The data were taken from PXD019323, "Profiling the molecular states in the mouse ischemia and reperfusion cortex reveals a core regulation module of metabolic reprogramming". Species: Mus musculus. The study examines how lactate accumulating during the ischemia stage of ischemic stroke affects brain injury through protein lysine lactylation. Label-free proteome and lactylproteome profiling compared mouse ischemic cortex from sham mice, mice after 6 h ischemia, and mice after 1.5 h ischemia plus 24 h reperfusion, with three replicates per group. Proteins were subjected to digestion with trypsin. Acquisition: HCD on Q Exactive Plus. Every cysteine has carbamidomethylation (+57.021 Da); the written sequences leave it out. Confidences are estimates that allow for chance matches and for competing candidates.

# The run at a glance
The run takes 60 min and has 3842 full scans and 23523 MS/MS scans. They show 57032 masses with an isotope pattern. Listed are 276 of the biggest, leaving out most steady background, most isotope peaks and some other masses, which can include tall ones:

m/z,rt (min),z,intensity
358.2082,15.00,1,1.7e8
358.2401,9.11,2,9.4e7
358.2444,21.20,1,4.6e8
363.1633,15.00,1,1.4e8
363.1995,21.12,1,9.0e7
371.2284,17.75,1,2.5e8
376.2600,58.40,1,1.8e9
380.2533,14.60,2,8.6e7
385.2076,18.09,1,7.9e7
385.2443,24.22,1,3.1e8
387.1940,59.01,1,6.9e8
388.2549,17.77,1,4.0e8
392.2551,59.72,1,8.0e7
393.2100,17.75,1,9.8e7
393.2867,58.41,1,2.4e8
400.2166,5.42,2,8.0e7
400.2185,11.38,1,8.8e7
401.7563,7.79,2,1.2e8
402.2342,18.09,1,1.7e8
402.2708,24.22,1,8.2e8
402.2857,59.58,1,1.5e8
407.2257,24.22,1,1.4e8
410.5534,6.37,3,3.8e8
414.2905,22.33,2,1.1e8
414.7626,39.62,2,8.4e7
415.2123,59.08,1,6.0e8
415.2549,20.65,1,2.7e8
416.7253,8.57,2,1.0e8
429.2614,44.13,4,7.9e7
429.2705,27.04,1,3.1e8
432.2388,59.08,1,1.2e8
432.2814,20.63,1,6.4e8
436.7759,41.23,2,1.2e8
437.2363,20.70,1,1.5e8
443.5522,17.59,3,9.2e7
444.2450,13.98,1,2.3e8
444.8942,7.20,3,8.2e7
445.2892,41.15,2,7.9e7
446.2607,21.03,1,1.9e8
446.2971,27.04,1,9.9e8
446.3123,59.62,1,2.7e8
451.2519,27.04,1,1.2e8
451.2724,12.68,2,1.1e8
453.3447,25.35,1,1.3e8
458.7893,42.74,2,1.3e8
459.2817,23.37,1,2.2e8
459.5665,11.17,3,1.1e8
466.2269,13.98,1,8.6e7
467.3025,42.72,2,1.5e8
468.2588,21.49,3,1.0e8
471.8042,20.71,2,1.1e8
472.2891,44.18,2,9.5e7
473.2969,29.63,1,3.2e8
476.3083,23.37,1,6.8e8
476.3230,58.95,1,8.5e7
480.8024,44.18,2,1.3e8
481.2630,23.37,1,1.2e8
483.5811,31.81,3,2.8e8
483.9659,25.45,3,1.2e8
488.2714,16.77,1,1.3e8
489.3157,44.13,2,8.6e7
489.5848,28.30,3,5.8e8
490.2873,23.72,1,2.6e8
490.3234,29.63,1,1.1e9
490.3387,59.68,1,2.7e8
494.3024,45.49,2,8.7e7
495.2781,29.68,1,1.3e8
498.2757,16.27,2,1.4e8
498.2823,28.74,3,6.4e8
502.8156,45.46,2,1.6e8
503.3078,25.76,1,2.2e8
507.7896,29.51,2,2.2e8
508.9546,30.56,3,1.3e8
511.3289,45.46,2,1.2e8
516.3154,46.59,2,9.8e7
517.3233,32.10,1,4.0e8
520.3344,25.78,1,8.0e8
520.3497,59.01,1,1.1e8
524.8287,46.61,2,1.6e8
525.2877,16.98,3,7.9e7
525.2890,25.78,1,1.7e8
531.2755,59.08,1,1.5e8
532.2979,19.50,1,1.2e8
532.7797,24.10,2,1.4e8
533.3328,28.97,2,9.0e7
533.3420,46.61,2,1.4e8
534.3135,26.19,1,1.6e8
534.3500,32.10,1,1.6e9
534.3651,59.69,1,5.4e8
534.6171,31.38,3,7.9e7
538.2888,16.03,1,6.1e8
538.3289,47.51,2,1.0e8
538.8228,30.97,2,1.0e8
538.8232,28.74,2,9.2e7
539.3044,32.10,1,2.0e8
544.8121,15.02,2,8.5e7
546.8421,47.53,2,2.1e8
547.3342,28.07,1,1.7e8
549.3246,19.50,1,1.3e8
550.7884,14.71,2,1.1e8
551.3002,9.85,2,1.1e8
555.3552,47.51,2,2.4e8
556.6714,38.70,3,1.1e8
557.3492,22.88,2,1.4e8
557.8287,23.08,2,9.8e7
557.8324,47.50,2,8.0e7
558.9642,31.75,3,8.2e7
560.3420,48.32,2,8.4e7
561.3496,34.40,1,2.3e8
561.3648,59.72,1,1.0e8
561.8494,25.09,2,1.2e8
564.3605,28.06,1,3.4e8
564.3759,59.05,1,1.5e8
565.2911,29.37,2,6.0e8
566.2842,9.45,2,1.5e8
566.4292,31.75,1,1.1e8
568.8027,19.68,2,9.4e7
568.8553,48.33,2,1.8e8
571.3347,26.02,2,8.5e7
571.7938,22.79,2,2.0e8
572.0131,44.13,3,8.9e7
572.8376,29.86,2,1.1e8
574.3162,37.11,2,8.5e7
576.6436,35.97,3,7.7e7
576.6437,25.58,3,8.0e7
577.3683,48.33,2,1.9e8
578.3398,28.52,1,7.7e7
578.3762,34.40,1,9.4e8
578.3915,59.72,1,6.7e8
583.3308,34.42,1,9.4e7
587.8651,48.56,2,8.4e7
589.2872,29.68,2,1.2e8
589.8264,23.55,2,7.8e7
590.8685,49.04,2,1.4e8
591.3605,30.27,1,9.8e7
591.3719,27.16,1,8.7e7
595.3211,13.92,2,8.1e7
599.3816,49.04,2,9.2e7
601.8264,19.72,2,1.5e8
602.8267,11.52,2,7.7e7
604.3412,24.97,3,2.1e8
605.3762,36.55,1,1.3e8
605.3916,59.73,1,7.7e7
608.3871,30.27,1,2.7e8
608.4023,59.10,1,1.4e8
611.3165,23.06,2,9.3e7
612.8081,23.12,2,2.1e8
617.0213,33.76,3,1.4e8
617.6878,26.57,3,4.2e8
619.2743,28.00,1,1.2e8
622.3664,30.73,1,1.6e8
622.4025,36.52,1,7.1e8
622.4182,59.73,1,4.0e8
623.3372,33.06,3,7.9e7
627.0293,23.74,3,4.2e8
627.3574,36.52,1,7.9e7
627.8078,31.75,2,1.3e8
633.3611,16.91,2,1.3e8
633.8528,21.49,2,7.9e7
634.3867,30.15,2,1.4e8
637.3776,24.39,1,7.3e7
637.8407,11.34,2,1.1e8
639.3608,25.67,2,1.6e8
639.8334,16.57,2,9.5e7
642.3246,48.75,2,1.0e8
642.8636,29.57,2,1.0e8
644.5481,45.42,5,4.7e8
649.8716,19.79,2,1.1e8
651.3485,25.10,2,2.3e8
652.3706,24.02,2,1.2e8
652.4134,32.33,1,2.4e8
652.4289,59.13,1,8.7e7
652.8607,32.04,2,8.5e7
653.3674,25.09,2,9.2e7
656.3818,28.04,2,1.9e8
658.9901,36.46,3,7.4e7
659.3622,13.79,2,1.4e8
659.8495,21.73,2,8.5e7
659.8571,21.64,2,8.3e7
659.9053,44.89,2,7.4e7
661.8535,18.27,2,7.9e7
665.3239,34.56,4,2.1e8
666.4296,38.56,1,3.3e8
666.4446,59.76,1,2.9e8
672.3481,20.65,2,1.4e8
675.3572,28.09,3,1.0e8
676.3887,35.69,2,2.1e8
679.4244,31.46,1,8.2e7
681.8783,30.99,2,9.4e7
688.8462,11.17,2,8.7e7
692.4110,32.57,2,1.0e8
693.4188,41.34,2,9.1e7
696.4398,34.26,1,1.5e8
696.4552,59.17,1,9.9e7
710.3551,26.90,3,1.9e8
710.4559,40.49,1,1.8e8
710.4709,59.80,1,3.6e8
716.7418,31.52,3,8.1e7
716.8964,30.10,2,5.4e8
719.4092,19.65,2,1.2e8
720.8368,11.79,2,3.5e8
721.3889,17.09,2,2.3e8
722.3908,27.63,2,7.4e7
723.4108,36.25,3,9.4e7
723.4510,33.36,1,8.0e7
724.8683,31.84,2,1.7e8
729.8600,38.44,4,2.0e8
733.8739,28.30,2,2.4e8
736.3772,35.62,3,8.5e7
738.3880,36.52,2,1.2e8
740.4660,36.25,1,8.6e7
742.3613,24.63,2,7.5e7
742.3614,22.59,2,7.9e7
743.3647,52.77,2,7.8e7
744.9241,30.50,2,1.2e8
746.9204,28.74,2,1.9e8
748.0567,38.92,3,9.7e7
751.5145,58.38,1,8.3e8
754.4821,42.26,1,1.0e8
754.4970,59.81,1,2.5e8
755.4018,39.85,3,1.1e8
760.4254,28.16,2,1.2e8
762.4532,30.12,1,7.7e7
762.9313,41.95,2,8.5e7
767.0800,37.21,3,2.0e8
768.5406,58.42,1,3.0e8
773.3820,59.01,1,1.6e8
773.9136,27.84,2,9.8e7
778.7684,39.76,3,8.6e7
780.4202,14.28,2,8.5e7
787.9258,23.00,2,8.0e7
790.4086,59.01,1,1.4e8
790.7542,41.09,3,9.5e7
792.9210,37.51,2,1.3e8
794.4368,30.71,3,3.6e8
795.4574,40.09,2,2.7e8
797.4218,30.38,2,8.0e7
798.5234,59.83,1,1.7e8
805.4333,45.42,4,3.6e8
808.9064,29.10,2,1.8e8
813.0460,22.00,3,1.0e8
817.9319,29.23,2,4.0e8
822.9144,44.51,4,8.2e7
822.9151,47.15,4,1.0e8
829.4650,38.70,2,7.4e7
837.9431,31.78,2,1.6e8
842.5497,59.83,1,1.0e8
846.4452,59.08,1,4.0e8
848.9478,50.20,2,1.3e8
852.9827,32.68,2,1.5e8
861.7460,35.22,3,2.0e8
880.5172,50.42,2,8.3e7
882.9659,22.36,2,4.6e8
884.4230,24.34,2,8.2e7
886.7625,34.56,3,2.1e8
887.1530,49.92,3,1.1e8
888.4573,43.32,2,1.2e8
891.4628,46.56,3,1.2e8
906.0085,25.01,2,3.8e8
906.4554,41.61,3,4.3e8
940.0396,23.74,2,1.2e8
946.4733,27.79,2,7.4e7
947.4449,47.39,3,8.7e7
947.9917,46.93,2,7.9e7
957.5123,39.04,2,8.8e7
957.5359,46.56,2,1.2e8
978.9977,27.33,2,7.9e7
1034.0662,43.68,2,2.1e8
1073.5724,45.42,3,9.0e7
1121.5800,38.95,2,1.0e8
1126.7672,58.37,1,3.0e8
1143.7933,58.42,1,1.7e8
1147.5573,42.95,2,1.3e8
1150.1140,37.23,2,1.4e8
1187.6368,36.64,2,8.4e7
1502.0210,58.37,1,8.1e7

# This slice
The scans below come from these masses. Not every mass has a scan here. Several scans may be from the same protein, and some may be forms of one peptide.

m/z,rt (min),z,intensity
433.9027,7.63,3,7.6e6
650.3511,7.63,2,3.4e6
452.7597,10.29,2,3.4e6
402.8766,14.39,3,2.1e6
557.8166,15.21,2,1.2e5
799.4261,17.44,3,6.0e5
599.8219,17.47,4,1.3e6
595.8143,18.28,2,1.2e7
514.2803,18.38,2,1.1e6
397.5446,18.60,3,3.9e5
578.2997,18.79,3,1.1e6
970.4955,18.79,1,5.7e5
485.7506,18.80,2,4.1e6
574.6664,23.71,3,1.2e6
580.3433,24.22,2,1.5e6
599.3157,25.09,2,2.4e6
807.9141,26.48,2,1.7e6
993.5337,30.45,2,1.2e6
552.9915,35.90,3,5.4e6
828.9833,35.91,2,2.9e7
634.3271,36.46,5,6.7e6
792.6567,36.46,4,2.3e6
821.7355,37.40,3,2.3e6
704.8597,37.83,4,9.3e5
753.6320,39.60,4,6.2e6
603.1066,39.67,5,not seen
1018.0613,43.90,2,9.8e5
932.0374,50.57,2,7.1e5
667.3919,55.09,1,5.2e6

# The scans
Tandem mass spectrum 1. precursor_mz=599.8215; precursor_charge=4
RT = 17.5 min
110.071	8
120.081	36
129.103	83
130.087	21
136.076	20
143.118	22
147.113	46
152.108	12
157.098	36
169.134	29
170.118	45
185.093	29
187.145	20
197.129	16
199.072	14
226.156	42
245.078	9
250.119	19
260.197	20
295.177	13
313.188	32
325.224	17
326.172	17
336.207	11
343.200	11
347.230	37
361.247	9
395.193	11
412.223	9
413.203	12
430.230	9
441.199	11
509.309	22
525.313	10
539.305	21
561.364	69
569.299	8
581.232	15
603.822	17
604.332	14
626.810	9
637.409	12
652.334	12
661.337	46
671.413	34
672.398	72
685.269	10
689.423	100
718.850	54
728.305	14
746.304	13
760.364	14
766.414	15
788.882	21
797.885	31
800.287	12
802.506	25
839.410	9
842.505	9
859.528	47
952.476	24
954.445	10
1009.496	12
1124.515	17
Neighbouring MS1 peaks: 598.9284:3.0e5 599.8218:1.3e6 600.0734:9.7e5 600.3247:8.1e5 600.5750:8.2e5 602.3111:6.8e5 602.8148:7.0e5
Labelled peaks:
- 689.423: y5
- 129.103: y1-H2O
- 672.398: y5-NH3
- 561.364: y4
- 718.850: b13(2+)
- 859.528: y7
- 147.113: y1
- 661.337: b12(2+)
- 226.156: internal PK
- 347.230: y3
- 157.098: b3(2+)
- 671.413: y5-H2O
- 313.188: b3
- 797.885: b15(2+)
- 185.093: b2
- 169.134: internal PV-CO
- 802.506: y6
- 509.309: b5
- 788.882: b15-H2O(2+)
- 539.305: b10(2+)
- 130.087: y1-NH3
- 260.197: y2
- 326.172: internal PVE
- 325.224: internal KPV
- 603.822: b11(2+)
- 197.129: internal PV
- 760.364: b14-H2O(2+)
- 295.177: b3-H2O
- 652.334: b12-H2O(2+)
- 637.409: b6
- 441.199: internal PVED
- 336.207: y5-H2O(2+)
- 343.200: internal QK(hib)
- 685.269: internal PVEDED
- 245.078: internal ED
- 842.505: y7-NH3
- 412.223: internal QK(hib)S-H2O
- 430.230: internal QK(hib)S
Suggested sequence: SPKPVKPVEDEDDTGLQK(hib)SLK - strong, 90%

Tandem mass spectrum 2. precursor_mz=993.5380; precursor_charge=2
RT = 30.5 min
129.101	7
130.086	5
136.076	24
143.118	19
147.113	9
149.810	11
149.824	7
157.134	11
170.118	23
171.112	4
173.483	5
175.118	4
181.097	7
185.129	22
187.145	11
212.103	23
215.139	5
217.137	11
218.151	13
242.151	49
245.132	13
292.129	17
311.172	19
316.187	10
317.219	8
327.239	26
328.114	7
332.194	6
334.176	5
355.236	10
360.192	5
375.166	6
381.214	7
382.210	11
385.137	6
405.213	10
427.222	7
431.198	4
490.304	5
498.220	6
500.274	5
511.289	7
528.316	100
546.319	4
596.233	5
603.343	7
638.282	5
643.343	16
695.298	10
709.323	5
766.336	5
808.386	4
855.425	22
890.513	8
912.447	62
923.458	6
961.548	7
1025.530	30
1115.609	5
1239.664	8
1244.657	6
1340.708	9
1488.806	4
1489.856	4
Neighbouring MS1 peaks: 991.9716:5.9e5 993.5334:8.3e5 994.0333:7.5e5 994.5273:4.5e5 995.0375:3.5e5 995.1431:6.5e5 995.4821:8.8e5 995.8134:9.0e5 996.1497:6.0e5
Labelled peaks:
- 528.316: y5
- 912.447: y9
- 242.151: b3
- 1025.530: y10
- 327.239: a4
- 136.076: imm. Y
- 212.103: internal PN
- 855.425: y8
- 185.129: b2
- 311.172: internal PNV
- 143.118: internal LG-CO
- 292.129: internal YQ
- 643.343: y6
- 218.151: y2
- 157.134: a2
- 382.210: internal PNVA
- 316.187: internal TK(hib)
- 355.236: b4
- 405.213: internal IYQ
- 1340.708: y12
- 147.113: y1
- 1239.664: y11
- 317.219: y3
- 129.101: y1-H2O
- 511.289: y5-NH3
- 328.114: internal PDD
- 385.137: internal GPDD
- 334.176: internal GIY
- 638.282: internal PDDPNV
- 130.086: y1-NH3
- 171.112: internal LG
Suggested sequence: ALGIYQTK(hib)LGPDDPNVAK - strong, 90%

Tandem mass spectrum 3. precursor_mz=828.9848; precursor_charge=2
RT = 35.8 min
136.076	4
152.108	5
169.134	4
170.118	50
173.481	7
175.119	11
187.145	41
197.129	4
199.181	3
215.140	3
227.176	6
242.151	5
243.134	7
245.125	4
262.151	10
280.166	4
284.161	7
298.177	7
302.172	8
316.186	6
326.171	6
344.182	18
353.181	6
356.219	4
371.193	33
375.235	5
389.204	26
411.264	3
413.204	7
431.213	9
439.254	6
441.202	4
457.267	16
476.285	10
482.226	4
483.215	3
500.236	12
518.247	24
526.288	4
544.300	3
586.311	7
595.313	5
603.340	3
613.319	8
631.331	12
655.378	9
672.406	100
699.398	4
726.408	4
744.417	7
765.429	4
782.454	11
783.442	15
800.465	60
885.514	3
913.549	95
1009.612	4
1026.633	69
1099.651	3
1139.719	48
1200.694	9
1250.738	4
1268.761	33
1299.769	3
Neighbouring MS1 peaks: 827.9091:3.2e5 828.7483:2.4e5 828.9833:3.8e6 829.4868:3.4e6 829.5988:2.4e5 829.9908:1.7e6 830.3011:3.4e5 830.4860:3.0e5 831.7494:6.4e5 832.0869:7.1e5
Labelled peaks:
- 672.406: y6
- 913.549: y8
- 1026.633: y9
- 800.465: y7
- 1139.719: y10
- 187.145: internal TI-CO
- 371.193: b3-H2O
- 1268.761: y11
- 389.204: b3
- 518.247: b4
- 344.182: internal K(hib)E
- 457.267: internal K(hib)EL
- 783.442: y7-NH3
- 631.331: b5
- 500.236: b4-H2O
- 175.119: y1
- 782.454: y7-H2O
- 262.151: y2
- 476.285: y4
- 431.213: internal SK(hib)E
- 655.378: y6-NH3
- 613.319: b5-H2O
- 302.172: internal SK(hib)
- 298.177: internal PVT
- 744.417: b6
- 284.161: internal SK(hib)-H2O
- 413.204: internal SK(hib)E-H2O
- 243.134: internal EL
- 316.186: internal K(hib)E-CO
- 326.171: internal K(hib)E-H2O
- 439.254: internal K(hib)EL-H2O
- 227.176: internal LL
- 375.235: y3
- 242.151: internal LQ
- 245.125: y2-NH3
- 726.408: b6-H2O
- 197.129: internal PV
- 280.166: internal PVT-H2O
- 1009.612: y9-NH3
- 356.219: internal ELL
- 169.134: internal PV-CO
- 199.181: internal LL-CO
- 215.140: internal TI
- 603.340: a5
- 411.264: internal PVTI
- 544.300: internal SK(hib)EL
Suggested sequence: SSK(hib)ELLLQPVTISR - strong, 90%

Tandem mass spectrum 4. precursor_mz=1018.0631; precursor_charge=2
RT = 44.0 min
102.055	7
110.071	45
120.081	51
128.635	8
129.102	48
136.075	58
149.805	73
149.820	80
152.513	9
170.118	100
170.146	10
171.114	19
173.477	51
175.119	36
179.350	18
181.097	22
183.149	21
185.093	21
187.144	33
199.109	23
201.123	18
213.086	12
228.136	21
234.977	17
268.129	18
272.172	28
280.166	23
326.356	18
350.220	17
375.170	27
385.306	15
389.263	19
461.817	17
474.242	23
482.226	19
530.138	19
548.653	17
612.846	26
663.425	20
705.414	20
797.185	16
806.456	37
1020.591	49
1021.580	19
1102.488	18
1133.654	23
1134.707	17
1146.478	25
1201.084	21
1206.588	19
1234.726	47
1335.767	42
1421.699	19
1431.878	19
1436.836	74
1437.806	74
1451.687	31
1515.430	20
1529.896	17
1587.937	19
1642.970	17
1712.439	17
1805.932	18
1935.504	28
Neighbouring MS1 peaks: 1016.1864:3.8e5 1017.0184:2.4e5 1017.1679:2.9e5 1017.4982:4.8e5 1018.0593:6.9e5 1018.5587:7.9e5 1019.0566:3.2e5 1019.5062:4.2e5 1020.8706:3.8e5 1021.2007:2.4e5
Labelled peaks:
- 1436.836: y12
- 136.075: imm. Y
- 1020.591: y8
- 1234.726: y10
- 1335.767: y11
- 806.456: y7
- 175.119: y1
- 1133.654: y9
- 482.226: b5-H2O
Suggested sequence: VDSPTVTTTLK(hib)NLGALYR - weak, 40%

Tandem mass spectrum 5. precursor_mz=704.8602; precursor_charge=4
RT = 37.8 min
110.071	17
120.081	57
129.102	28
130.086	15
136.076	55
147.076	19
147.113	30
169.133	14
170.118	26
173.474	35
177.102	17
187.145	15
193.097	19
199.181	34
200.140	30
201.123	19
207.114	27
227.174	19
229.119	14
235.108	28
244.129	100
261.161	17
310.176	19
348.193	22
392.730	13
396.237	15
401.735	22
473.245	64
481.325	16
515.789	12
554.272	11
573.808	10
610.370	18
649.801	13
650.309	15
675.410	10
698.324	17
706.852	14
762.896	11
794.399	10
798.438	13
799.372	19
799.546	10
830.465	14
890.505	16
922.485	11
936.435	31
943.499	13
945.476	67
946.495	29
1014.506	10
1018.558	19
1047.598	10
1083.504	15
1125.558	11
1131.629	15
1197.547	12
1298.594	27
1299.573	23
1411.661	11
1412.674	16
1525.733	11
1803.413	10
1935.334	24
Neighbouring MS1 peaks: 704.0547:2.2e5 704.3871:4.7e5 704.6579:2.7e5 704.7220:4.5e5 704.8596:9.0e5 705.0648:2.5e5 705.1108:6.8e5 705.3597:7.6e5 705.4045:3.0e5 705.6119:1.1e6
Labelled peaks:
- 945.476: b8
- 473.245: b8(2+)
- 120.081: imm. F
- 136.076: imm. Y
- 936.435: y7
- 147.113: y1
- 129.102: y1-H2O
- 1298.594: y10
- 348.193: internal ISF
- 147.076: y2-NH3(2+)
- 310.176: y2
- 799.372: y6
- 610.370: b5
- 110.071: imm. H
- 698.324: y5
- 1412.674: y11 isotope
- 481.325: b4
- 130.086: y1-NH3
- 1083.504: y8
- 830.465: b7
- 649.801: y10(2+)
- 1197.547: y9
- 1411.661: y11
- 762.896: y12(2+)
Suggested sequence: RKPVEGYDISFLITNFHTEQMYK - very strong, 99%

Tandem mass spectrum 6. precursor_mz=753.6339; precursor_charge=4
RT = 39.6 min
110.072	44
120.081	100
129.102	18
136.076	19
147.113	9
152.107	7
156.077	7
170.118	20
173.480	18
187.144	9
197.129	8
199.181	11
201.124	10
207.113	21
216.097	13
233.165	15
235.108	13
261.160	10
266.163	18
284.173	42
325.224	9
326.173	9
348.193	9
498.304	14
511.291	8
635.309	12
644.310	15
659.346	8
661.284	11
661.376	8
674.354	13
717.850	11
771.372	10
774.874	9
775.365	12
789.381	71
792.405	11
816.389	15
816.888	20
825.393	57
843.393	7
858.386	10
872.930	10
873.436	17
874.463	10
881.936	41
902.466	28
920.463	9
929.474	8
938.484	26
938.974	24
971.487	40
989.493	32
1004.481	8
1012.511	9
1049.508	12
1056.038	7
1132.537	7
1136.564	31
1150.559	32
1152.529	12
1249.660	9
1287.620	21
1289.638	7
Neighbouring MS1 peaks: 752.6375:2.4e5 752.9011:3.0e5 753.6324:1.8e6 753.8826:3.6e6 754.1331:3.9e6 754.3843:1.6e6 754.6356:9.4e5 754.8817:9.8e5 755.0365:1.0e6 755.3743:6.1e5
Labelled peaks:
- 120.081: imm. F
- 789.381: b7
- 825.393: y12(2+)
- 110.072: imm. H
- 284.173: y2
- 881.936: y13(2+)
- 971.487: b9-H2O
- 1150.559: y8
- 989.493: b9
- 1136.564: b10
- 902.466: b8
- 938.484: y14(2+)
- 207.113: internal SF-CO
- 1287.620: y9
- 816.888: y12-NH3(2+)
- 136.076: imm. Y
- 129.102: y1-H2O
- 266.163: y2-H2O
- 873.436: y13-NH3(2+)
- 644.310: y9(2+)
- 233.165: internal FL-CO
- 816.389: y12-H2O(2+)
- 498.304: y3
- 674.354: b6
- 216.097: internal TN
- 235.108: internal SF
- 635.309: y9-H2O(2+)
- 1049.508: y7
- 717.850: y10(2+)
- 792.405: y5
- 661.284: internal PVEGYD
- 201.124: internal IS
- 261.160: internal FL
- 771.372: b7-H2O
- 872.930: y13-H2O(2+)
- 348.193: internal ISF
- 1249.660: b11
- 147.113: y1
- 326.173: internal PVE
- 325.224: b3
- 920.463: y6
- 774.874: y11(2+)
- 511.291: b5
- 929.474: y14-H2O(2+)
- 197.129: internal PV
- 661.376: y4
- 1132.537: y8-H2O
Suggested sequence: KPVEGYDISFLITNFHTEQMYK(hib)HK - strong, 90%

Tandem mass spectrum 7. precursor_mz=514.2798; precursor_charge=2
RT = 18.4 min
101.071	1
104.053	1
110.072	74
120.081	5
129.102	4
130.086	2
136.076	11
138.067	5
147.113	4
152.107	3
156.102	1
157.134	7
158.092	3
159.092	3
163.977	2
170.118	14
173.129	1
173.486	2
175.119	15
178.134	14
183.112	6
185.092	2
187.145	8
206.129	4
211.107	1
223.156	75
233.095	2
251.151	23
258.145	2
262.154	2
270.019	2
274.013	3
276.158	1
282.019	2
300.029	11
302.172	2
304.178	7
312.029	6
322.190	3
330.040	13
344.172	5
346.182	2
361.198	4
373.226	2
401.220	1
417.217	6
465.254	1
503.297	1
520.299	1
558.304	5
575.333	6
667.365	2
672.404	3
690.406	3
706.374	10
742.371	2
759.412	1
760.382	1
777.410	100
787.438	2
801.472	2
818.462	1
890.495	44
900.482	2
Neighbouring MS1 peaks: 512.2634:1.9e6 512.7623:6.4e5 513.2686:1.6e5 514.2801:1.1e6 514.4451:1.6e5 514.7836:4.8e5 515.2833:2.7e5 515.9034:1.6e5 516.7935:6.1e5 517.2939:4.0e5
Labelled peaks:
- 777.410: y5
- 223.156: a2
- 110.072: imm. H
- 890.495: y6
- 251.151: b2
- 175.119: y1
- 706.374: y4
- 304.178: b3-H2O
- 417.217: internal AMK(hib)
- 575.333: y3
- 344.172: y2-NH3
- 558.304: y3-NH3
- 361.198: y2
- 158.092: y1-NH3
- 322.190: b3
- 159.092: imm. W
- 346.182: internal MK(hib)
- 373.226: internal K(hib)W-CO
- 667.365: b5
- 760.382: y5-NH3
- 401.220: internal K(hib)W
- 104.053: imm. M
Suggested sequence: HIAMK(hib)WR - strong, 90%

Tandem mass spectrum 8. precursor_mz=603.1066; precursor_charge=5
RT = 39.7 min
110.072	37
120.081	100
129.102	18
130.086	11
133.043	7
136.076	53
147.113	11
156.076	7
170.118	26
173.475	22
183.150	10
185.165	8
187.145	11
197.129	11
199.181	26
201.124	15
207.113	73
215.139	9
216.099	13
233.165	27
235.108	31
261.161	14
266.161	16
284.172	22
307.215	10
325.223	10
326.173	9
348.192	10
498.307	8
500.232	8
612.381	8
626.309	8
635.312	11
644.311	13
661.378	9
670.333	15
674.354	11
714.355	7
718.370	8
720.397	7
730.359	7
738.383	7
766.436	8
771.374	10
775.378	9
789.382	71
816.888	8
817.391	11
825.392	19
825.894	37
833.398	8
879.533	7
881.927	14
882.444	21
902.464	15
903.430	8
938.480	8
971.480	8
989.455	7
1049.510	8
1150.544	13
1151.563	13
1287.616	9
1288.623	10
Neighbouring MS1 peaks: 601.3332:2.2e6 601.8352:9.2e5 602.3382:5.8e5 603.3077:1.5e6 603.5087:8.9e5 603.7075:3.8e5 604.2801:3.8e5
The same neutral mass as scan 6, at another charge and at about the same time. The peaks in common include that scan's y4, y7, y8, y9, y9(2+), y12(2+), y13(2+) and y14(2+).
Labelled peaks:
- 120.081: imm. F
- 207.113: internal SF-CO
- 789.382: b7
- 136.076: imm. Y
- 110.072: imm. H
- 235.108: internal SF
- 233.165: internal FL-CO
- 284.172: y2
- 825.392: y12(2+)
- 129.102: y1-H2O
- 266.161: y2-H2O
- 902.464: b8
- 201.124: internal IS
- 261.161: internal FL
- 881.927: y13(2+)
- 216.099: internal TN
- 1150.544: y8
- 644.311: y9(2+)
- 130.086: y1-NH3
- 197.129: internal PV
- 635.312: y9-H2O(2+)
- 147.113: y1
- 674.354: b6
- 187.145: internal IT-CO
- 817.391: y12-NH3(2+) isotope
- 771.374: b7-H2O
- 325.223: b3
- 307.215: b3-H2O
- 1288.623: y9 isotope
- 348.192: internal ISF
- 1287.616: y9
- 775.378: y5-NH3
- 326.173: internal PVE
- 661.378: y4
- 215.139: internal IT
- 498.307: y3
- 971.480: b9-H2O
- 816.888: y12-NH3(2+)
- 1049.510: y7
- 938.480: y14(2+)
- 903.430: y6-NH3
Suggested sequence: KPVEGYDISFLITNFHTEQMYK(hib)HK - strong, 90%

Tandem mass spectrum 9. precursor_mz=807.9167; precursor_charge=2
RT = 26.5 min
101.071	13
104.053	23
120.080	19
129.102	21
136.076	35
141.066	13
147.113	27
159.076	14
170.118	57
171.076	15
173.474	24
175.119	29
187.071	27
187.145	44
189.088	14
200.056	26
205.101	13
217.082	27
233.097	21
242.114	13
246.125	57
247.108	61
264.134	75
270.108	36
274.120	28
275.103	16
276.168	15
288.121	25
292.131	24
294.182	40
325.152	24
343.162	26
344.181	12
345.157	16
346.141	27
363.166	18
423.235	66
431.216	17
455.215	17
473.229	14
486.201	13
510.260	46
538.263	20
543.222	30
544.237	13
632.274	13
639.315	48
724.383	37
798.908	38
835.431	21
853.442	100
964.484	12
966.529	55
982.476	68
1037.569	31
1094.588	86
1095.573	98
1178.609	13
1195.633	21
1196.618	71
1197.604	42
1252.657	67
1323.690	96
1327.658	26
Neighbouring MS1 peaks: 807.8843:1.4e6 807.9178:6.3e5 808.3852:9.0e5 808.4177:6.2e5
Labelled peaks:
- 853.442: y6
- 1323.690: y12
- 1094.588: y9
- 264.134: a2
- 1252.657: y11
- 423.235: y3
- 966.529: y7
- 639.315: y5
- 798.908: prec-H2O(2+)
- 136.076: imm. Y
- 1037.569: y8
- 175.119: y1
- 274.120: b2-H2O
- 346.141: b3-NH3
- 217.082: internal TD
- 292.131: b2
- 835.431: y6-H2O
- 1195.633: y10
- 538.263: y4
- 120.080: imm. F
- 363.166: b3
- 431.216: internal K(hib)TD
- 345.157: b3-H2O
- 275.103: b2-NH3
- 276.168: y2
- 159.076: internal GT
- 189.088: internal TD-CO
- 101.071: a1
- 632.274: b7-NH3
- 141.066: internal GT-H2O
- 1178.609: y10-NH3
Suggested sequence: QYAGTGALK(hib)TDFTR - strong, 90%

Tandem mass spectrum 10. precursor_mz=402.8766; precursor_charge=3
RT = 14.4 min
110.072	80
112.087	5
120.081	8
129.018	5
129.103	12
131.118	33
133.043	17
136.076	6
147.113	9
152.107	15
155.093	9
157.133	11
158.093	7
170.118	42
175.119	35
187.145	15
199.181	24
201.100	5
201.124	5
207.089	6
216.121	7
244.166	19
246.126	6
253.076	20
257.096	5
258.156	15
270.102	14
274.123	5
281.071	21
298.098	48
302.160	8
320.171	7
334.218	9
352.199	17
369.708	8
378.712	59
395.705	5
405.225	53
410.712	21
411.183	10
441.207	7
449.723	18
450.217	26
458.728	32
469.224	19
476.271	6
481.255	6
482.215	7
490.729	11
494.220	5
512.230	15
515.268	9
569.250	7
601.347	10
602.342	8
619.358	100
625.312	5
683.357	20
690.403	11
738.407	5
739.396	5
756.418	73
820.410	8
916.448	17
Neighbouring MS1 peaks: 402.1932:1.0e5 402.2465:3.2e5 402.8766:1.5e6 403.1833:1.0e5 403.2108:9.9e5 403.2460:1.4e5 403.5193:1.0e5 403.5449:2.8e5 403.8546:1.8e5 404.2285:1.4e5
Labelled peaks:
- 619.358: y4-CH4SO
- 110.072: imm. H
- 756.418: y5-CH4SO
- 378.712: y5-CH4SO(2+)
- 405.225: y3-CH4SO
- 175.119: y1
- 458.728: y6-CH4SO(2+)
- 199.181: a2
- 410.712: y5(2+)
- 683.357: y4
- 469.224: y3
- 133.043: imm. C(cam)
- 916.448: y6-CH4SO
- 512.230: internal CHK(hib)
- 258.156: y2-CH4SO
- 490.729: y6(2+)
- 411.183: internal LCH
- 120.081: imm. F
- 820.410: y5
- 369.708: b5(2+)
- 158.093: y1-NH3
- 482.215: y6-NH3(2+)
- 738.407: b5
- 112.087: imm. R-NH3
- 625.312: internal LCHK(hib)
Suggested sequence: ILCHK(hib)FM(ox)R - strong, 90%

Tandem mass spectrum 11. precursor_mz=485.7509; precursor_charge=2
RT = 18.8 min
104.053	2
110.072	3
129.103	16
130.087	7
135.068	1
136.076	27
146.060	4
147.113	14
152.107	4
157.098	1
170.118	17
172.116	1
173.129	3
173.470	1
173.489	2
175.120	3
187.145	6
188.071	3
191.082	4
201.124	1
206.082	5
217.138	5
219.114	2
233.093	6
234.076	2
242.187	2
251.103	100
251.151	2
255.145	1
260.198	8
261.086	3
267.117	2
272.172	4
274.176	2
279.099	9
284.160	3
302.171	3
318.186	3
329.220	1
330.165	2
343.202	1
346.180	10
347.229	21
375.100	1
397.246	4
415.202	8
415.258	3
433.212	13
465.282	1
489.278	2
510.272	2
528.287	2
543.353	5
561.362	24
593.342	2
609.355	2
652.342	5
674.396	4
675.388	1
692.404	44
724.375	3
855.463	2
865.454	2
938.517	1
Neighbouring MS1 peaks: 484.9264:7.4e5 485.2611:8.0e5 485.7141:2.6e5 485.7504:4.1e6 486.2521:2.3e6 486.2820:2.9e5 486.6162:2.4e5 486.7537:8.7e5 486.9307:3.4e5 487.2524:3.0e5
Labelled peaks:
- 251.103: a2
- 692.404: y5
- 136.076: imm. Y
- 561.362: y4
- 347.229: y3
- 129.103: y1-H2O
- 147.113: y1
- 433.212: internal MK(hib)S
- 346.180: internal MK(hib)
- 279.099: b2
- 415.202: internal MK(hib)S-H2O
- 260.198: y2
- 130.087: y1-NH3
- 543.353: y4-H2O
- 674.396: y5-H2O
- 397.246: internal K(hib)SL-H2O
- 318.186: internal MK(hib)-CO
- 302.171: internal K(hib)S
- 415.258: internal K(hib)SL
- 284.160: internal K(hib)S-H2O
- 261.086: b2-H2O
- 173.129: internal SL-CO
- 242.187: y2-H2O
- 274.176: internal K(hib)S-CO
- 855.463: y6
- 104.053: imm. M
- 201.124: internal SL
- 329.220: y3-H2O
Suggested sequence: DYMK(hib)SLK - strong, 90%

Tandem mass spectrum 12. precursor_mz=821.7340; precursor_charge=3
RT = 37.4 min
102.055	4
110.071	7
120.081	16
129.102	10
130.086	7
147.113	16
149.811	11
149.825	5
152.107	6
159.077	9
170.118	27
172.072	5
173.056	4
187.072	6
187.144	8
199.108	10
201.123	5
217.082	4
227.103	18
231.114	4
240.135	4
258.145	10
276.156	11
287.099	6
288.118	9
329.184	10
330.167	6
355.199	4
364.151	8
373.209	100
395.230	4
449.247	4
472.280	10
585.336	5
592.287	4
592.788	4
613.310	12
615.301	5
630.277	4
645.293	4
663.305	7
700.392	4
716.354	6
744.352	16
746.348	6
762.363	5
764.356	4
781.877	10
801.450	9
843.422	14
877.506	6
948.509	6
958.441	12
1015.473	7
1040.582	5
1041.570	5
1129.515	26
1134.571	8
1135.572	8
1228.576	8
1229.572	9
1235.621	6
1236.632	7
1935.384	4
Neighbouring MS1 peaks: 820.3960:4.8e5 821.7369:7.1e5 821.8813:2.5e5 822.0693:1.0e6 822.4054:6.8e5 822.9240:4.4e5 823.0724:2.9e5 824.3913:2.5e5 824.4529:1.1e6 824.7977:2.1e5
Labelled peaks:
- 373.209: y3
- 1129.515: b10
- 227.103: internal PE
- 744.352: b6
- 120.081: imm. F
- 147.113: y1
- 843.422: b7
- 613.310: b5
- 958.441: b8
- 276.156: y2
- 199.108: internal PE-CO
- 329.184: b3
- 258.145: y2-H2O
- 472.280: y4
- 129.102: y1-H2O
- 288.118: internal TGE
- 1229.572: b11 isotope
- 159.077: internal TG
- 1135.572: y10 isotope
- 364.151: internal FTD
- 1228.576: b11
- 1134.571: y10
- 1236.632: y11 isotope
- 110.071: imm. H
- 1015.473: b9
- 130.086: y1-NH3
- 287.099: internal DGN
- 187.072: internal GE
- 716.354: y13-NH3(2+)
- 948.509: y8
- 1235.621: y11
- 330.167: internal TDL
- 201.123: internal VT
- 172.072: internal GN
- 700.392: y6
- 355.199: y3-H2O
- 217.082: internal TD
- 102.055: imm. E
- 173.056: internal DG
Suggested sequence: GGK(hib)FHMVDGNVTGEFTDLVPEK - strong, 90%

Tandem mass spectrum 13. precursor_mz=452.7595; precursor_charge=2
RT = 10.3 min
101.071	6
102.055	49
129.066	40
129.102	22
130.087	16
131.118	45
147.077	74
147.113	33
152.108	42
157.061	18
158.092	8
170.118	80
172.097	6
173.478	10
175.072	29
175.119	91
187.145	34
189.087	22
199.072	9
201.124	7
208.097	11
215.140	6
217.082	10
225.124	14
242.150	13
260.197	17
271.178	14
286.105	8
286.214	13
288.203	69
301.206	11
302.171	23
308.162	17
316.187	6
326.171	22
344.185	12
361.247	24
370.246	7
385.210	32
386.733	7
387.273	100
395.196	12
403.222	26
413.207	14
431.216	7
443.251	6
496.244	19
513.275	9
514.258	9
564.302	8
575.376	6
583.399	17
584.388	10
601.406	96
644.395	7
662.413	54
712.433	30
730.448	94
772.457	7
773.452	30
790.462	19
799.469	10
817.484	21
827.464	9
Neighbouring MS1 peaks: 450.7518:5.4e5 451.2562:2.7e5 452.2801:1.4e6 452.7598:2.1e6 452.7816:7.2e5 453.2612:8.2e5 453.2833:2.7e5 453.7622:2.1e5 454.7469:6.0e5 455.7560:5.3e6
Labelled peaks:
- 387.273: y3
- 601.406: y4
- 730.448: y5
- 175.119: y1
- 147.077: a2
- 102.055: imm. E
- 712.433: y5-H2O
- 175.072: b2
- 817.484: y6
- 157.061: b2-H2O
- 583.399: y4-H2O
- 413.207: internal SEK(hib)-H2O
- 301.206: y4(2+)
- 799.469: y6-H2O
- 286.105: b3-H2O
- 158.092: y1-NH3
- 370.246: y3-NH3
- 431.216: internal SEK(hib)
Suggested sequence: SSEK(hib)LVR - strong, 90%

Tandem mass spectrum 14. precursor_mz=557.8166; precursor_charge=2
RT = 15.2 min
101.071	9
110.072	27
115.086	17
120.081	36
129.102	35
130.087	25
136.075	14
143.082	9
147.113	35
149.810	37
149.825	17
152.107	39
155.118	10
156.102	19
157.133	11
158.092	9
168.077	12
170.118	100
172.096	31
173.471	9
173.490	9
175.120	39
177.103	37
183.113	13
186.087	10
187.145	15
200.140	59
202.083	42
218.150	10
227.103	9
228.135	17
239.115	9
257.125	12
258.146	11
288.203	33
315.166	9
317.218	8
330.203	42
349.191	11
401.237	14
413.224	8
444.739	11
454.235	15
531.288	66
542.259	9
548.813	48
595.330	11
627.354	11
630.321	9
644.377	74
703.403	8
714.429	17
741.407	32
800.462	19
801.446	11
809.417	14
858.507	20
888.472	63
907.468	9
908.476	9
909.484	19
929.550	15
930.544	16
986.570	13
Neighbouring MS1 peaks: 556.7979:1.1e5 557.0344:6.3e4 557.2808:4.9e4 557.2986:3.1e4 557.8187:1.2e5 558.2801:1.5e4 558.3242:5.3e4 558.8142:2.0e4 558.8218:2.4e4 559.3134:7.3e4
Labelled peaks:
- 644.377: y5
- 531.288: y4
- 548.813: prec-H2O(2+)
- 175.120: y1
- 288.203: y2
- 858.507: y6
- 929.550: y7
- 454.235: b4-NH3
- 809.417: b7-H2O
- 986.570: y8
- 168.077: b2-H2O
- 257.125: b3
- 627.354: y5-NH3
- 186.087: b2
- 158.092: a2
- 239.115: b3-H2O
- 101.071: a1
Suggested sequence: QGAK(hib)INEIR - strong, 90%

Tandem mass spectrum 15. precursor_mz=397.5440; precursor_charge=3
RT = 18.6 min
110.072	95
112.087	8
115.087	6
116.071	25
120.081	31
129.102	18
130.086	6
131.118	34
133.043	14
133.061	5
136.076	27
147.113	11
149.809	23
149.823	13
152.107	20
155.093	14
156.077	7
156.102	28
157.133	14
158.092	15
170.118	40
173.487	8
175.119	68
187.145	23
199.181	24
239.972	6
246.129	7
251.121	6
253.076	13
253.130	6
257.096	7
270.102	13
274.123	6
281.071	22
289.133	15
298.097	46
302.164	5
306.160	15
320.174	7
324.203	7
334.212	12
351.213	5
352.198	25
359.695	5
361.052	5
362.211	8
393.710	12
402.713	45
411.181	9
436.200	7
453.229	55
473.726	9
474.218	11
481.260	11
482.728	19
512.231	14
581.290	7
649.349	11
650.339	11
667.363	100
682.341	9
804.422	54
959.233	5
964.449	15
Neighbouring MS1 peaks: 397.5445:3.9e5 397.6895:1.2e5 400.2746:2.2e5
Compared with scan 10, the neutral mass is about 16.00 Da lighter. Recurring here: that scan's y1. Moved by the same mass, divided by the ion's charge: that scan's y3 to 453.229, y4 to 667.363, y5 to 804.422, y5(2+) to 402.713, y6(2+) to 482.728.
Labelled peaks:
- 667.363: y4
- 110.072: imm. H
- 175.119: y1
- 453.229: y3
- 804.422: y5
- 298.097: internal CH
- 402.713: y5(2+)
- 120.081: imm. F
- 352.198: internal HK(hib)
- 199.181: a2
- 482.728: y6(2+)
- 158.092: y1-NH3
- 306.160: y2
- 964.449: y6
- 289.133: y2-NH3
- 133.043: imm. C(cam)
- 512.231: internal CHK(hib)
- 270.102: internal CH-CO
- 334.212: internal K(hib)F-CO
- 650.339: y4-NH3
- 649.349: y4-H2O
- 474.218: y6-NH3(2+)
- 411.181: internal LCH
- 362.211: internal K(hib)F
- 112.087: imm. R-NH3
- 436.200: y3-NH3
- 246.129: internal LC-CO
- 324.203: internal HK(hib)-CO
- 274.123: internal LC
Suggested sequence: ILCHK(hib)FMR - strong, 90%

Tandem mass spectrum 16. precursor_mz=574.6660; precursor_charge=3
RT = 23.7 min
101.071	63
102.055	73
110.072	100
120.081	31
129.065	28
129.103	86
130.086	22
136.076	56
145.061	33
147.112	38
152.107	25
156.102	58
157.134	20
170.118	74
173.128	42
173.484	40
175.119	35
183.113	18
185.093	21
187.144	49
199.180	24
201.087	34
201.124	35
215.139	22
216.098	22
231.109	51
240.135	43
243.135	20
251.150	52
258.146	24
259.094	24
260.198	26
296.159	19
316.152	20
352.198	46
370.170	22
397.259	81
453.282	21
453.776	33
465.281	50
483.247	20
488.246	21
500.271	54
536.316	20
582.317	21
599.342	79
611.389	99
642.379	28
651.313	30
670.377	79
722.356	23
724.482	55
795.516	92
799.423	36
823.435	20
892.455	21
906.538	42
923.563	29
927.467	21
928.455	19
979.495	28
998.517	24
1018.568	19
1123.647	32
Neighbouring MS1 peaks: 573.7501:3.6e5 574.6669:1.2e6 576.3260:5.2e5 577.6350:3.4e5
Labelled peaks:
- 110.072: imm. H
- 611.389: y4
- 795.516: y6
- 129.103: y1-H2O
- 397.259: y3
- 599.342: b5
- 670.377: b6
- 102.055: imm. E
- 101.071: imm. Q
- 724.482: y5
- 500.271: b4
- 251.150: internal HL
- 465.281: internal IK(hib)H
- 352.198: internal K(hib)H
- 240.135: b2-H2O
- 906.538: y7-NH3
- 147.112: y1
- 799.423: b7
- 201.087: internal AE
- 453.776: y7-NH3(2+)
- 1123.647: y9
- 923.563: y7
- 642.379: a6
- 260.198: y2
- 259.094: internal EE
- 258.146: b2
- 998.517: b9
- 215.139: internal EL-CO
- 130.086: y1-NH3
- 185.093: b3-H2O(2+)
- 582.317: b5-NH3
- 927.467: b8
- 483.247: b4-NH3
- 243.135: internal EL
Suggested sequence: KEELVAEQAIK(hib)HLK - moderate, 65%; or KEELVAEQALK(hib)HLK - very weak, 25%
Mass alone cannot separate the I and L versions.

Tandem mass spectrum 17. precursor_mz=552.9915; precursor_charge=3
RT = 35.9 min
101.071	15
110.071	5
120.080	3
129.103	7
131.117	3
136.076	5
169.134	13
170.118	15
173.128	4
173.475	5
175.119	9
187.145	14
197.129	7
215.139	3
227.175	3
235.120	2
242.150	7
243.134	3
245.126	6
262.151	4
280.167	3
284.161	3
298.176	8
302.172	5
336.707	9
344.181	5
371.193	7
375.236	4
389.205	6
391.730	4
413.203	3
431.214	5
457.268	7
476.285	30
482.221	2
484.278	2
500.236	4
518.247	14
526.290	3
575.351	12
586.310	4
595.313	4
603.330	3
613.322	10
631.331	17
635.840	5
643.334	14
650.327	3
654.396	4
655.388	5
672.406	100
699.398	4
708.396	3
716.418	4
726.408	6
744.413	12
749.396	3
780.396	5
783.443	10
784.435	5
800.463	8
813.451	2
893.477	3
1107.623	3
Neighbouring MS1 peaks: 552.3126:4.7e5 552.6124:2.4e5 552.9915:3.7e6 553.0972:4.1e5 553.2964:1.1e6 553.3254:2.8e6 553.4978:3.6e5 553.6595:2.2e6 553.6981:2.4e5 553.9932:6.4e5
The same neutral mass as scan 3, at another charge and at about the same time. Shared peaks include scan 3's b5, b6, y1, y2, y3, y4, y6 and y7.
Labelled peaks:
- 672.406: y6
- 476.285: y4
- 631.331: b5
- 101.071: imm. Q
- 518.247: b4
- 187.145: internal TI-CO
- 169.134: internal PV-CO
- 575.351: y5
- 744.413: b6
- 783.443: y7-NH3
- 613.322: b5-H2O
- 336.707: y6(2+)
- 175.119: y1
- 800.463: y7
- 298.176: internal PVT
- 457.268: internal K(hib)EL
- 371.193: b3-H2O
- 197.129: internal PV
- 242.150: internal LQ
- 389.205: b3
- 726.408: b6-H2O
- 245.126: y2-NH3
- 431.214: internal SK(hib)E
- 344.181: internal K(hib)E
- 302.172: internal SK(hib)
- 654.396: y6-H2O
- 262.151: y2
- 500.236: b4-H2O
- 375.236: y3
- 391.730: y7-H2O(2+)
- 716.418: a6
- 243.134: internal EL
- 227.175: internal LL
- 280.167: internal PVT-H2O
- 413.203: internal SK(hib)E-H2O
- 284.161: internal SK(hib)-H2O
- 215.139: internal TI
- 484.278: b8-H2O(2+)
Suggested sequence: SSK(hib)ELLLQPVTISR - strong, 90%

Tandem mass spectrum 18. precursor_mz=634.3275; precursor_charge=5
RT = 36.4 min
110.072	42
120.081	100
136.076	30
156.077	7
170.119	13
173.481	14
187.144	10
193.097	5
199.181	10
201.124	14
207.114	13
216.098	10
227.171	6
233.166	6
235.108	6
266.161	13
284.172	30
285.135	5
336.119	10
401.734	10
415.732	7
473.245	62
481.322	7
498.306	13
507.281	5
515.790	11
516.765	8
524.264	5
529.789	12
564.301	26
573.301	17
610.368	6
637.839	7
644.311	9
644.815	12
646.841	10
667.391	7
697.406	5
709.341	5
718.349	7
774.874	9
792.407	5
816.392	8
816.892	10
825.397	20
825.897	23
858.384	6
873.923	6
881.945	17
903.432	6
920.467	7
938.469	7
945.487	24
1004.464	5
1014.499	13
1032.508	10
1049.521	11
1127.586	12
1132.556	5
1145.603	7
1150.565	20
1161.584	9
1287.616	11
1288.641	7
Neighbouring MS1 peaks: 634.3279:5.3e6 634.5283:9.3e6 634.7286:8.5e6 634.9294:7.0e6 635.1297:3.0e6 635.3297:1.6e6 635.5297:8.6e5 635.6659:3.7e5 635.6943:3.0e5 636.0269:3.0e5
Against scan 6, the neutral mass is about 156.09 Da heavier. Shared peaks include that scan's y7, y8, y9, y9(2+), y11(2+), y12(2+), y13(2+) and y14(2+). Moved by the same mass: scan 6's b3 to 481.322 (b4 here), b5 to 667.391 (b6 here), b7 to 945.487 (b8 here), b9 to 1145.603 (b10 here).
Labelled peaks:
- 120.081: imm. F
- 473.245: b8(2+)
- 110.072: imm. H
- 136.076: imm. Y
- 284.172: y2
- 564.301: b10-H2O(2+)
- 945.487: b8
- 825.897: y12(2+) isotope
- 825.397: y12(2+)
- 1150.565: y8
- 573.301: b10(2+)
- 881.945: y13(2+)
- 201.124: internal IS
- 266.161: y2-H2O
- 498.306: y3
- 207.114: internal SF-CO
- 644.815: y9(2+) isotope
- 1127.586: b10-H2O
- 529.789: b9(2+)
- 1287.616: y9
- 1049.521: y7
- 816.892: y12-NH3(2+)
- 646.841: b11(2+)
- 216.098: internal TN
- 336.119: internal GYD
- 644.311: y9(2+)
- 774.874: y11(2+)
- 816.392: y12-H2O(2+)
- 637.839: b11-H2O(2+)
- 415.732: b7(2+)
- 481.322: b4
- 1145.603: b10
- 920.467: y6
- 938.469: y14(2+)
- 667.391: b6
- 235.108: internal SF
- 610.368: b5
- 903.432: y6-NH3
- 285.135: internal FH
- 792.407: y5
- 1132.556: y8-H2O
- 709.341: y10-NH3(2+)
Suggested sequence: RKPVEGYDISFLITNFHTEQMYK(hib)HK - strong, 90%

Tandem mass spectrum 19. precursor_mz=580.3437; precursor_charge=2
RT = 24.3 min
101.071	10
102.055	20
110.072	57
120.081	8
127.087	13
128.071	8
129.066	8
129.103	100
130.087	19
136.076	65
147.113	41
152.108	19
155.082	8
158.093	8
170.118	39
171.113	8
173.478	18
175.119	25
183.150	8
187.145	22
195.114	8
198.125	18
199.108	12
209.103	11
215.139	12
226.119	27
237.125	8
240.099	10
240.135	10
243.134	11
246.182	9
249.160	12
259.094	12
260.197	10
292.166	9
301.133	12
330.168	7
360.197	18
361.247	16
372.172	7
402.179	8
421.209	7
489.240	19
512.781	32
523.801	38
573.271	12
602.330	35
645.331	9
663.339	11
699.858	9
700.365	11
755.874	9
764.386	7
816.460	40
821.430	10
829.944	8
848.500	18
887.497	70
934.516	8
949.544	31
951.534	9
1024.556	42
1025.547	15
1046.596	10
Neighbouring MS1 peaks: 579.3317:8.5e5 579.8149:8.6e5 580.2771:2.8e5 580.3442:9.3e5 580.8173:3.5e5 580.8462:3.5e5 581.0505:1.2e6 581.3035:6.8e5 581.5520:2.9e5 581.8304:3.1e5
Labelled peaks:
- 129.103: y1-H2O
- 147.113: y1
- 523.801: y8(2+)
- 949.544: y7
- 130.087: y1-NH3
- 848.500: y6
- 361.247: y3
- 1046.596: y8
- 260.197: y2
- 183.150: a2
Suggested sequence: IPTCK(hib)ITLK - strong, 90%

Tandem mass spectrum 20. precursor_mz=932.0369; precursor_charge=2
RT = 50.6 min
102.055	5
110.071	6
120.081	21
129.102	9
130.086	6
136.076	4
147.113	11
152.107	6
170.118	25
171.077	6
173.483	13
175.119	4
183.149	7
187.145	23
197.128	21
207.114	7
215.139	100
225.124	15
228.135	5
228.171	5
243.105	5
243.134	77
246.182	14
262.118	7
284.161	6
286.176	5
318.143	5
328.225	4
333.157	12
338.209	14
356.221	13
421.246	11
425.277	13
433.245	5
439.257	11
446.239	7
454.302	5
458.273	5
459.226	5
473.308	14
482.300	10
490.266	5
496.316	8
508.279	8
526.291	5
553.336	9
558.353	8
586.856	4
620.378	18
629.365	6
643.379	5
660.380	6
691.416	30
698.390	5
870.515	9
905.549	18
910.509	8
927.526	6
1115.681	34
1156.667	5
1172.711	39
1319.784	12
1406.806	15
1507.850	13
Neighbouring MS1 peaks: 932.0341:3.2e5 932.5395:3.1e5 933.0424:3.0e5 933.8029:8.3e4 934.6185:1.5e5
Labelled peaks:
- 215.139: a2
- 243.134: b2
- 1172.711: y10
- 1115.681: y9
- 691.416: y6
- 120.081: imm. F
- 905.549: y7
- 620.378: y5
- 1406.806: y12
- 225.124: b2-H2O
- 338.209: b3-H2O
- 246.182: y2
- 473.308: y4
- 1507.850: y13
- 425.277: internal PLK(hib)
- 356.221: b3
- 333.157: internal AFN
- 1319.784: y11
- 147.113: y1
- 439.257: b4-H2O
- 482.300: internal GPLK(hib)
- 129.102: y1-H2O
- 558.353: y9(2+)
- 496.316: internal PLK(hib)A
- 446.239: internal AFNL
- 262.118: internal FN
- 130.086: y1-NH3
- 286.176: internal K(hib)A
- 102.055: a1
- 433.245: internal K(hib)AF
- 526.291: b5-H2O
- 643.379: internal PLK(hib)AF
- 228.135: internal NL
- 228.171: y2-H2O
- 586.856: y10(2+)
- 328.225: a3
Suggested sequence: ELLTSFGPLK(hib)AFNLVK - strong, 90%

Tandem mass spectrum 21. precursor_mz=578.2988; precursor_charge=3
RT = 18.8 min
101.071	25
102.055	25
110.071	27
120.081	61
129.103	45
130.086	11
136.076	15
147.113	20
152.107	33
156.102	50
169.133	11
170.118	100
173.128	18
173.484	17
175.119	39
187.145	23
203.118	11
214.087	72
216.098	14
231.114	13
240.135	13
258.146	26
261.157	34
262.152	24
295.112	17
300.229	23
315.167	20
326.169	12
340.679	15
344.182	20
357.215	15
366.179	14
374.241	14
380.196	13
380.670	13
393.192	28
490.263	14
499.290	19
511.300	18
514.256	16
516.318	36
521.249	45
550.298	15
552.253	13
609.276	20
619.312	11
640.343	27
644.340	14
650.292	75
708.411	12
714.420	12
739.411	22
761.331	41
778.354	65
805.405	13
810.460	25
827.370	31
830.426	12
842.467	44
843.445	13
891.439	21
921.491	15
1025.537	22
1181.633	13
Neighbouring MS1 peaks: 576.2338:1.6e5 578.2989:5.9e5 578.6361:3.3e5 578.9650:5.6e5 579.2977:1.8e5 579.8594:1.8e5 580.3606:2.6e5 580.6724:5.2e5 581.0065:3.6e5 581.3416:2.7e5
Labelled peaks:
- 650.292: y5
- 778.354: y6
- 521.249: y4
- 842.467: b6
- 761.331: y6-NH3
- 175.119: y1
- 393.192: y3
- 258.146: b2
- 102.055: imm. E
- 101.071: imm. Q
- 262.152: y2
- 891.439: y7
- 499.290: b4
- 357.215: b5(2+)
- 240.135: b2-H2O
Suggested sequence: KELQK(hib)ELQEQMSR - strong, 90%

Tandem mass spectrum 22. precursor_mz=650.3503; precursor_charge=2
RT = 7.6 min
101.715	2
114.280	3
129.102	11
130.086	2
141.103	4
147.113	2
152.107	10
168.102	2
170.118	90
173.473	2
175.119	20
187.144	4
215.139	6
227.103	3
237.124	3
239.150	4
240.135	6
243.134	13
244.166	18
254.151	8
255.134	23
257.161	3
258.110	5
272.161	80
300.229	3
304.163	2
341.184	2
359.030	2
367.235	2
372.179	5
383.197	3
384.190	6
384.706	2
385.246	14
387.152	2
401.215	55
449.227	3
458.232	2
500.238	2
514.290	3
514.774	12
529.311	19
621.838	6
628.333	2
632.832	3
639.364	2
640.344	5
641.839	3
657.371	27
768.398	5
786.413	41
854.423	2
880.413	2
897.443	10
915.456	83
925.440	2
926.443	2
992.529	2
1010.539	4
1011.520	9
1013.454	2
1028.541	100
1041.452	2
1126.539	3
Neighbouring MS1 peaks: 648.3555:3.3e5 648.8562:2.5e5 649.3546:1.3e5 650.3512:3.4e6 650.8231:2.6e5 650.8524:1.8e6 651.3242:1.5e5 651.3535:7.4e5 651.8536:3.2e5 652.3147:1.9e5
Labelled peaks:
- 1028.541: y8
- 915.456: y7
- 272.161: b2
- 401.215: y3
- 786.413: y6
- 657.371: y5
- 255.134: b2-NH3
- 175.119: y1
- 529.311: y4
- 244.166: a2
- 385.246: b3
- 243.134: internal LE
- 514.774: y8(2+)
- 897.443: y7-H2O
- 1011.520: y8-NH3
- 254.151: b2-H2O
- 384.190: y3-NH3
- 215.139: internal LE-CO
- 621.838: y9(2+)
- 372.179: internal LEE
- 640.344: y5-NH3
- 258.110: internal EQ
- 768.398: y6-H2O
- 1010.539: y8-H2O
- 514.290: b4
- 227.103: internal PE
- 641.839: prec-NH3(2+)
- 449.227: y7-H2O(2+)
- 257.161: internal QK
- 639.364: y5-H2O
- 384.706: y6-H2O(2+)
- 304.163: y2
- 367.235: b3-H2O
- 387.152: internal EEQ
- 500.238: internal LEEQ
- 458.232: y7(2+)
Suggested sequence: GK(hib)LEEQKPER - strong, 90%

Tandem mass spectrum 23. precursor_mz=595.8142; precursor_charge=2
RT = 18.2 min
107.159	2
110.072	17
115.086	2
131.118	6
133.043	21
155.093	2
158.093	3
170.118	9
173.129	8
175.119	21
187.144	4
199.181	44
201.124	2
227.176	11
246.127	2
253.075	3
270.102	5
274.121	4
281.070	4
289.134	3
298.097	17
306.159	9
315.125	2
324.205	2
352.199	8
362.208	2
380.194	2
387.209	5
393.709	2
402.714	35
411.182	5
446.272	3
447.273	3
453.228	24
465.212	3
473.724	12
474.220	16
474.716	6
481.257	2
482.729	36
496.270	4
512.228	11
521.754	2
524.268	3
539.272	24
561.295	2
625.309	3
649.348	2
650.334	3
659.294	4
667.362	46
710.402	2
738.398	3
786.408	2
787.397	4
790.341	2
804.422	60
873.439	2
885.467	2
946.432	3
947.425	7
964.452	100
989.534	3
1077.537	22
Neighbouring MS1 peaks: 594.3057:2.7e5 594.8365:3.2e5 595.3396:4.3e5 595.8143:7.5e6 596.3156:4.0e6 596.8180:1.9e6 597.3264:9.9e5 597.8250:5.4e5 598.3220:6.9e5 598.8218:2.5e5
Same neutral mass as scan 15, in a different charge state and at about the same time. Recurring here: that scan's y1, y2, y3, y4, y5, y5(2+), y6 and y6(2+).
Labelled peaks:
- 964.452: y6
- 804.422: y5
- 667.362: y4
- 199.181: a2
- 482.729: y6(2+)
- 402.714: y5(2+)
- 539.272: y7(2+)
- 453.228: y3
- 1077.537: y7
- 175.119: y1
- 133.043: imm. C(cam)
- 110.072: imm. H
- 298.097: internal CH
- 474.220: y6-NH3(2+)
- 227.176: b2
- 512.228: internal CHK(hib)
- 306.159: y2
- 352.199: internal HK(hib)
- 947.425: y6-NH3
- 411.182: internal LCH
- 387.209: b3
- 270.102: internal CH-CO
- 274.121: internal LC
- 787.397: y5-NH3
- 496.270: a4
- 289.134: y2-NH3
- 650.334: y4-NH3
- 738.398: b5
- 524.268: b4
- 158.093: y1-NH3
- 649.348: y4-H2O
- 246.127: internal LC-CO
- 362.208: internal K(hib)F
- 885.467: b6
- 710.402: a5
- 324.205: internal HK(hib)-CO
Suggested sequence: ILCHK(hib)FMR - strong, 90%

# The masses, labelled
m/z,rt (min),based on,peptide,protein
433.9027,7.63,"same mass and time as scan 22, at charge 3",GK(hib)LEEQKPER,Tpt1
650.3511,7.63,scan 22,GK(hib)LEEQKPER,Tpt1
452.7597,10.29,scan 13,SSEK(hib)LVR,Klc1
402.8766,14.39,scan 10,ILCHK(hib)FM(ox)R,Arpc4
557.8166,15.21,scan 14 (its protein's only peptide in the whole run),QGAK(hib)INEIR,Pcbp2 (rests on one peptide)
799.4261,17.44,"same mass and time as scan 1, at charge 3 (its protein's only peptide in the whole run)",SPKPVKPVEDEDDTGLQK(hib)SLK,Pcdh1 (rests on one peptide)
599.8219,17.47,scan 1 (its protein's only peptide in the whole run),SPKPVKPVEDEDDTGLQK(hib)SLK,Pcdh1 (rests on one peptide)
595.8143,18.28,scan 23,ILCHK(hib)FMR,Arpc4
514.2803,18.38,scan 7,HIAMK(hib)WR,Ahsa1
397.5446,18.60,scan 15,ILCHK(hib)FMR,Arpc4
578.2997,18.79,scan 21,KELQK(hib)ELQEQMSR,Bzw1
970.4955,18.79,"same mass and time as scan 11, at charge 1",DYMK(hib)SLK,Tpt1
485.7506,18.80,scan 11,DYMK(hib)SLK,Tpt1
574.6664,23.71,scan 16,KEELVAEQAIK(hib)HLK (I or L uncertain),Bzw1 (or a close relative)
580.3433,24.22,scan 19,IPTCK(hib)ITLK,Ahsa1
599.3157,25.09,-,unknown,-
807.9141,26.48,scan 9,QYAGTGALK(hib)TDFTR,Sacm1l
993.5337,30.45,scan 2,ALGIYQTK(hib)LGPDDPNVAK,Klc1
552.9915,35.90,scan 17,SSK(hib)ELLLQPVTISR,Arpc4
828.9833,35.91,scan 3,SSK(hib)ELLLQPVTISR,Arpc4
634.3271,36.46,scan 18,RKPVEGYDISFLITNFHTEQMYK(hib)HK,Arpc4
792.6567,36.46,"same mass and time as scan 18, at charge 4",RKPVEGYDISFLITNFHTEQMYK(hib)HK,Arpc4
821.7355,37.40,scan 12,GGK(hib)FHMVDGNVTGEFTDLVPEK,Ahsa1
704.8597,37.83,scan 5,RKPVEGYDISFLITNFHTEQMYK,Arpc4
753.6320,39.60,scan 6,KPVEGYDISFLITNFHTEQMYK(hib)HK,Arpc4
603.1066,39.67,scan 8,KPVEGYDISFLITNFHTEQMYK(hib)HK,Arpc4
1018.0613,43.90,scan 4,VDSPTVTTTLK(hib)NLGALYR (only a guess),"Klc1, if the peptide is right"
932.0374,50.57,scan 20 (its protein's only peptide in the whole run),ELLTSFGPLK(hib)AFNLVK,U2af2 (rests on one peptide)
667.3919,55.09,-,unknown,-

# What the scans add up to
- Scans 2 and 13: 2 peptides of Kinesin light chain (Klc1, A0A5F8MPZ2). These scans cover residues 365-382 and 572-578 of its 637 residues. Scan 4 may belong here too.
- Scans 3, 5, 6, 8, 10, 15, 17, 18 and 23: 5 peptides of Actin-related protein 2/3 complex subunit 4 (Arpc4, P59999). These scans cover residues 42-55, 85-92 and 106-130 of its 168 residues.
- Scans 7, 12 and 19: 3 peptides of Activator of 90 kDa heat shock protein ATPase homolog 1 (Ahsa1, Q8BK64). These scans cover residues 204-212 and 247-275 of its 338 residues.
- Scans 11 and 22: 2 peptides of Translationally-controlled tumor protein (Tpt1, P63028). These scans cover residues 94-110 of its 172 residues.
- Scans 16 and 21: 2 peptides of eIF5-mimic protein 2 (Bzw1, Q9CQC6). These scans cover residues 255-267 and 309-322 of its 419 residues. 1 of the peptides could also come from a close relative.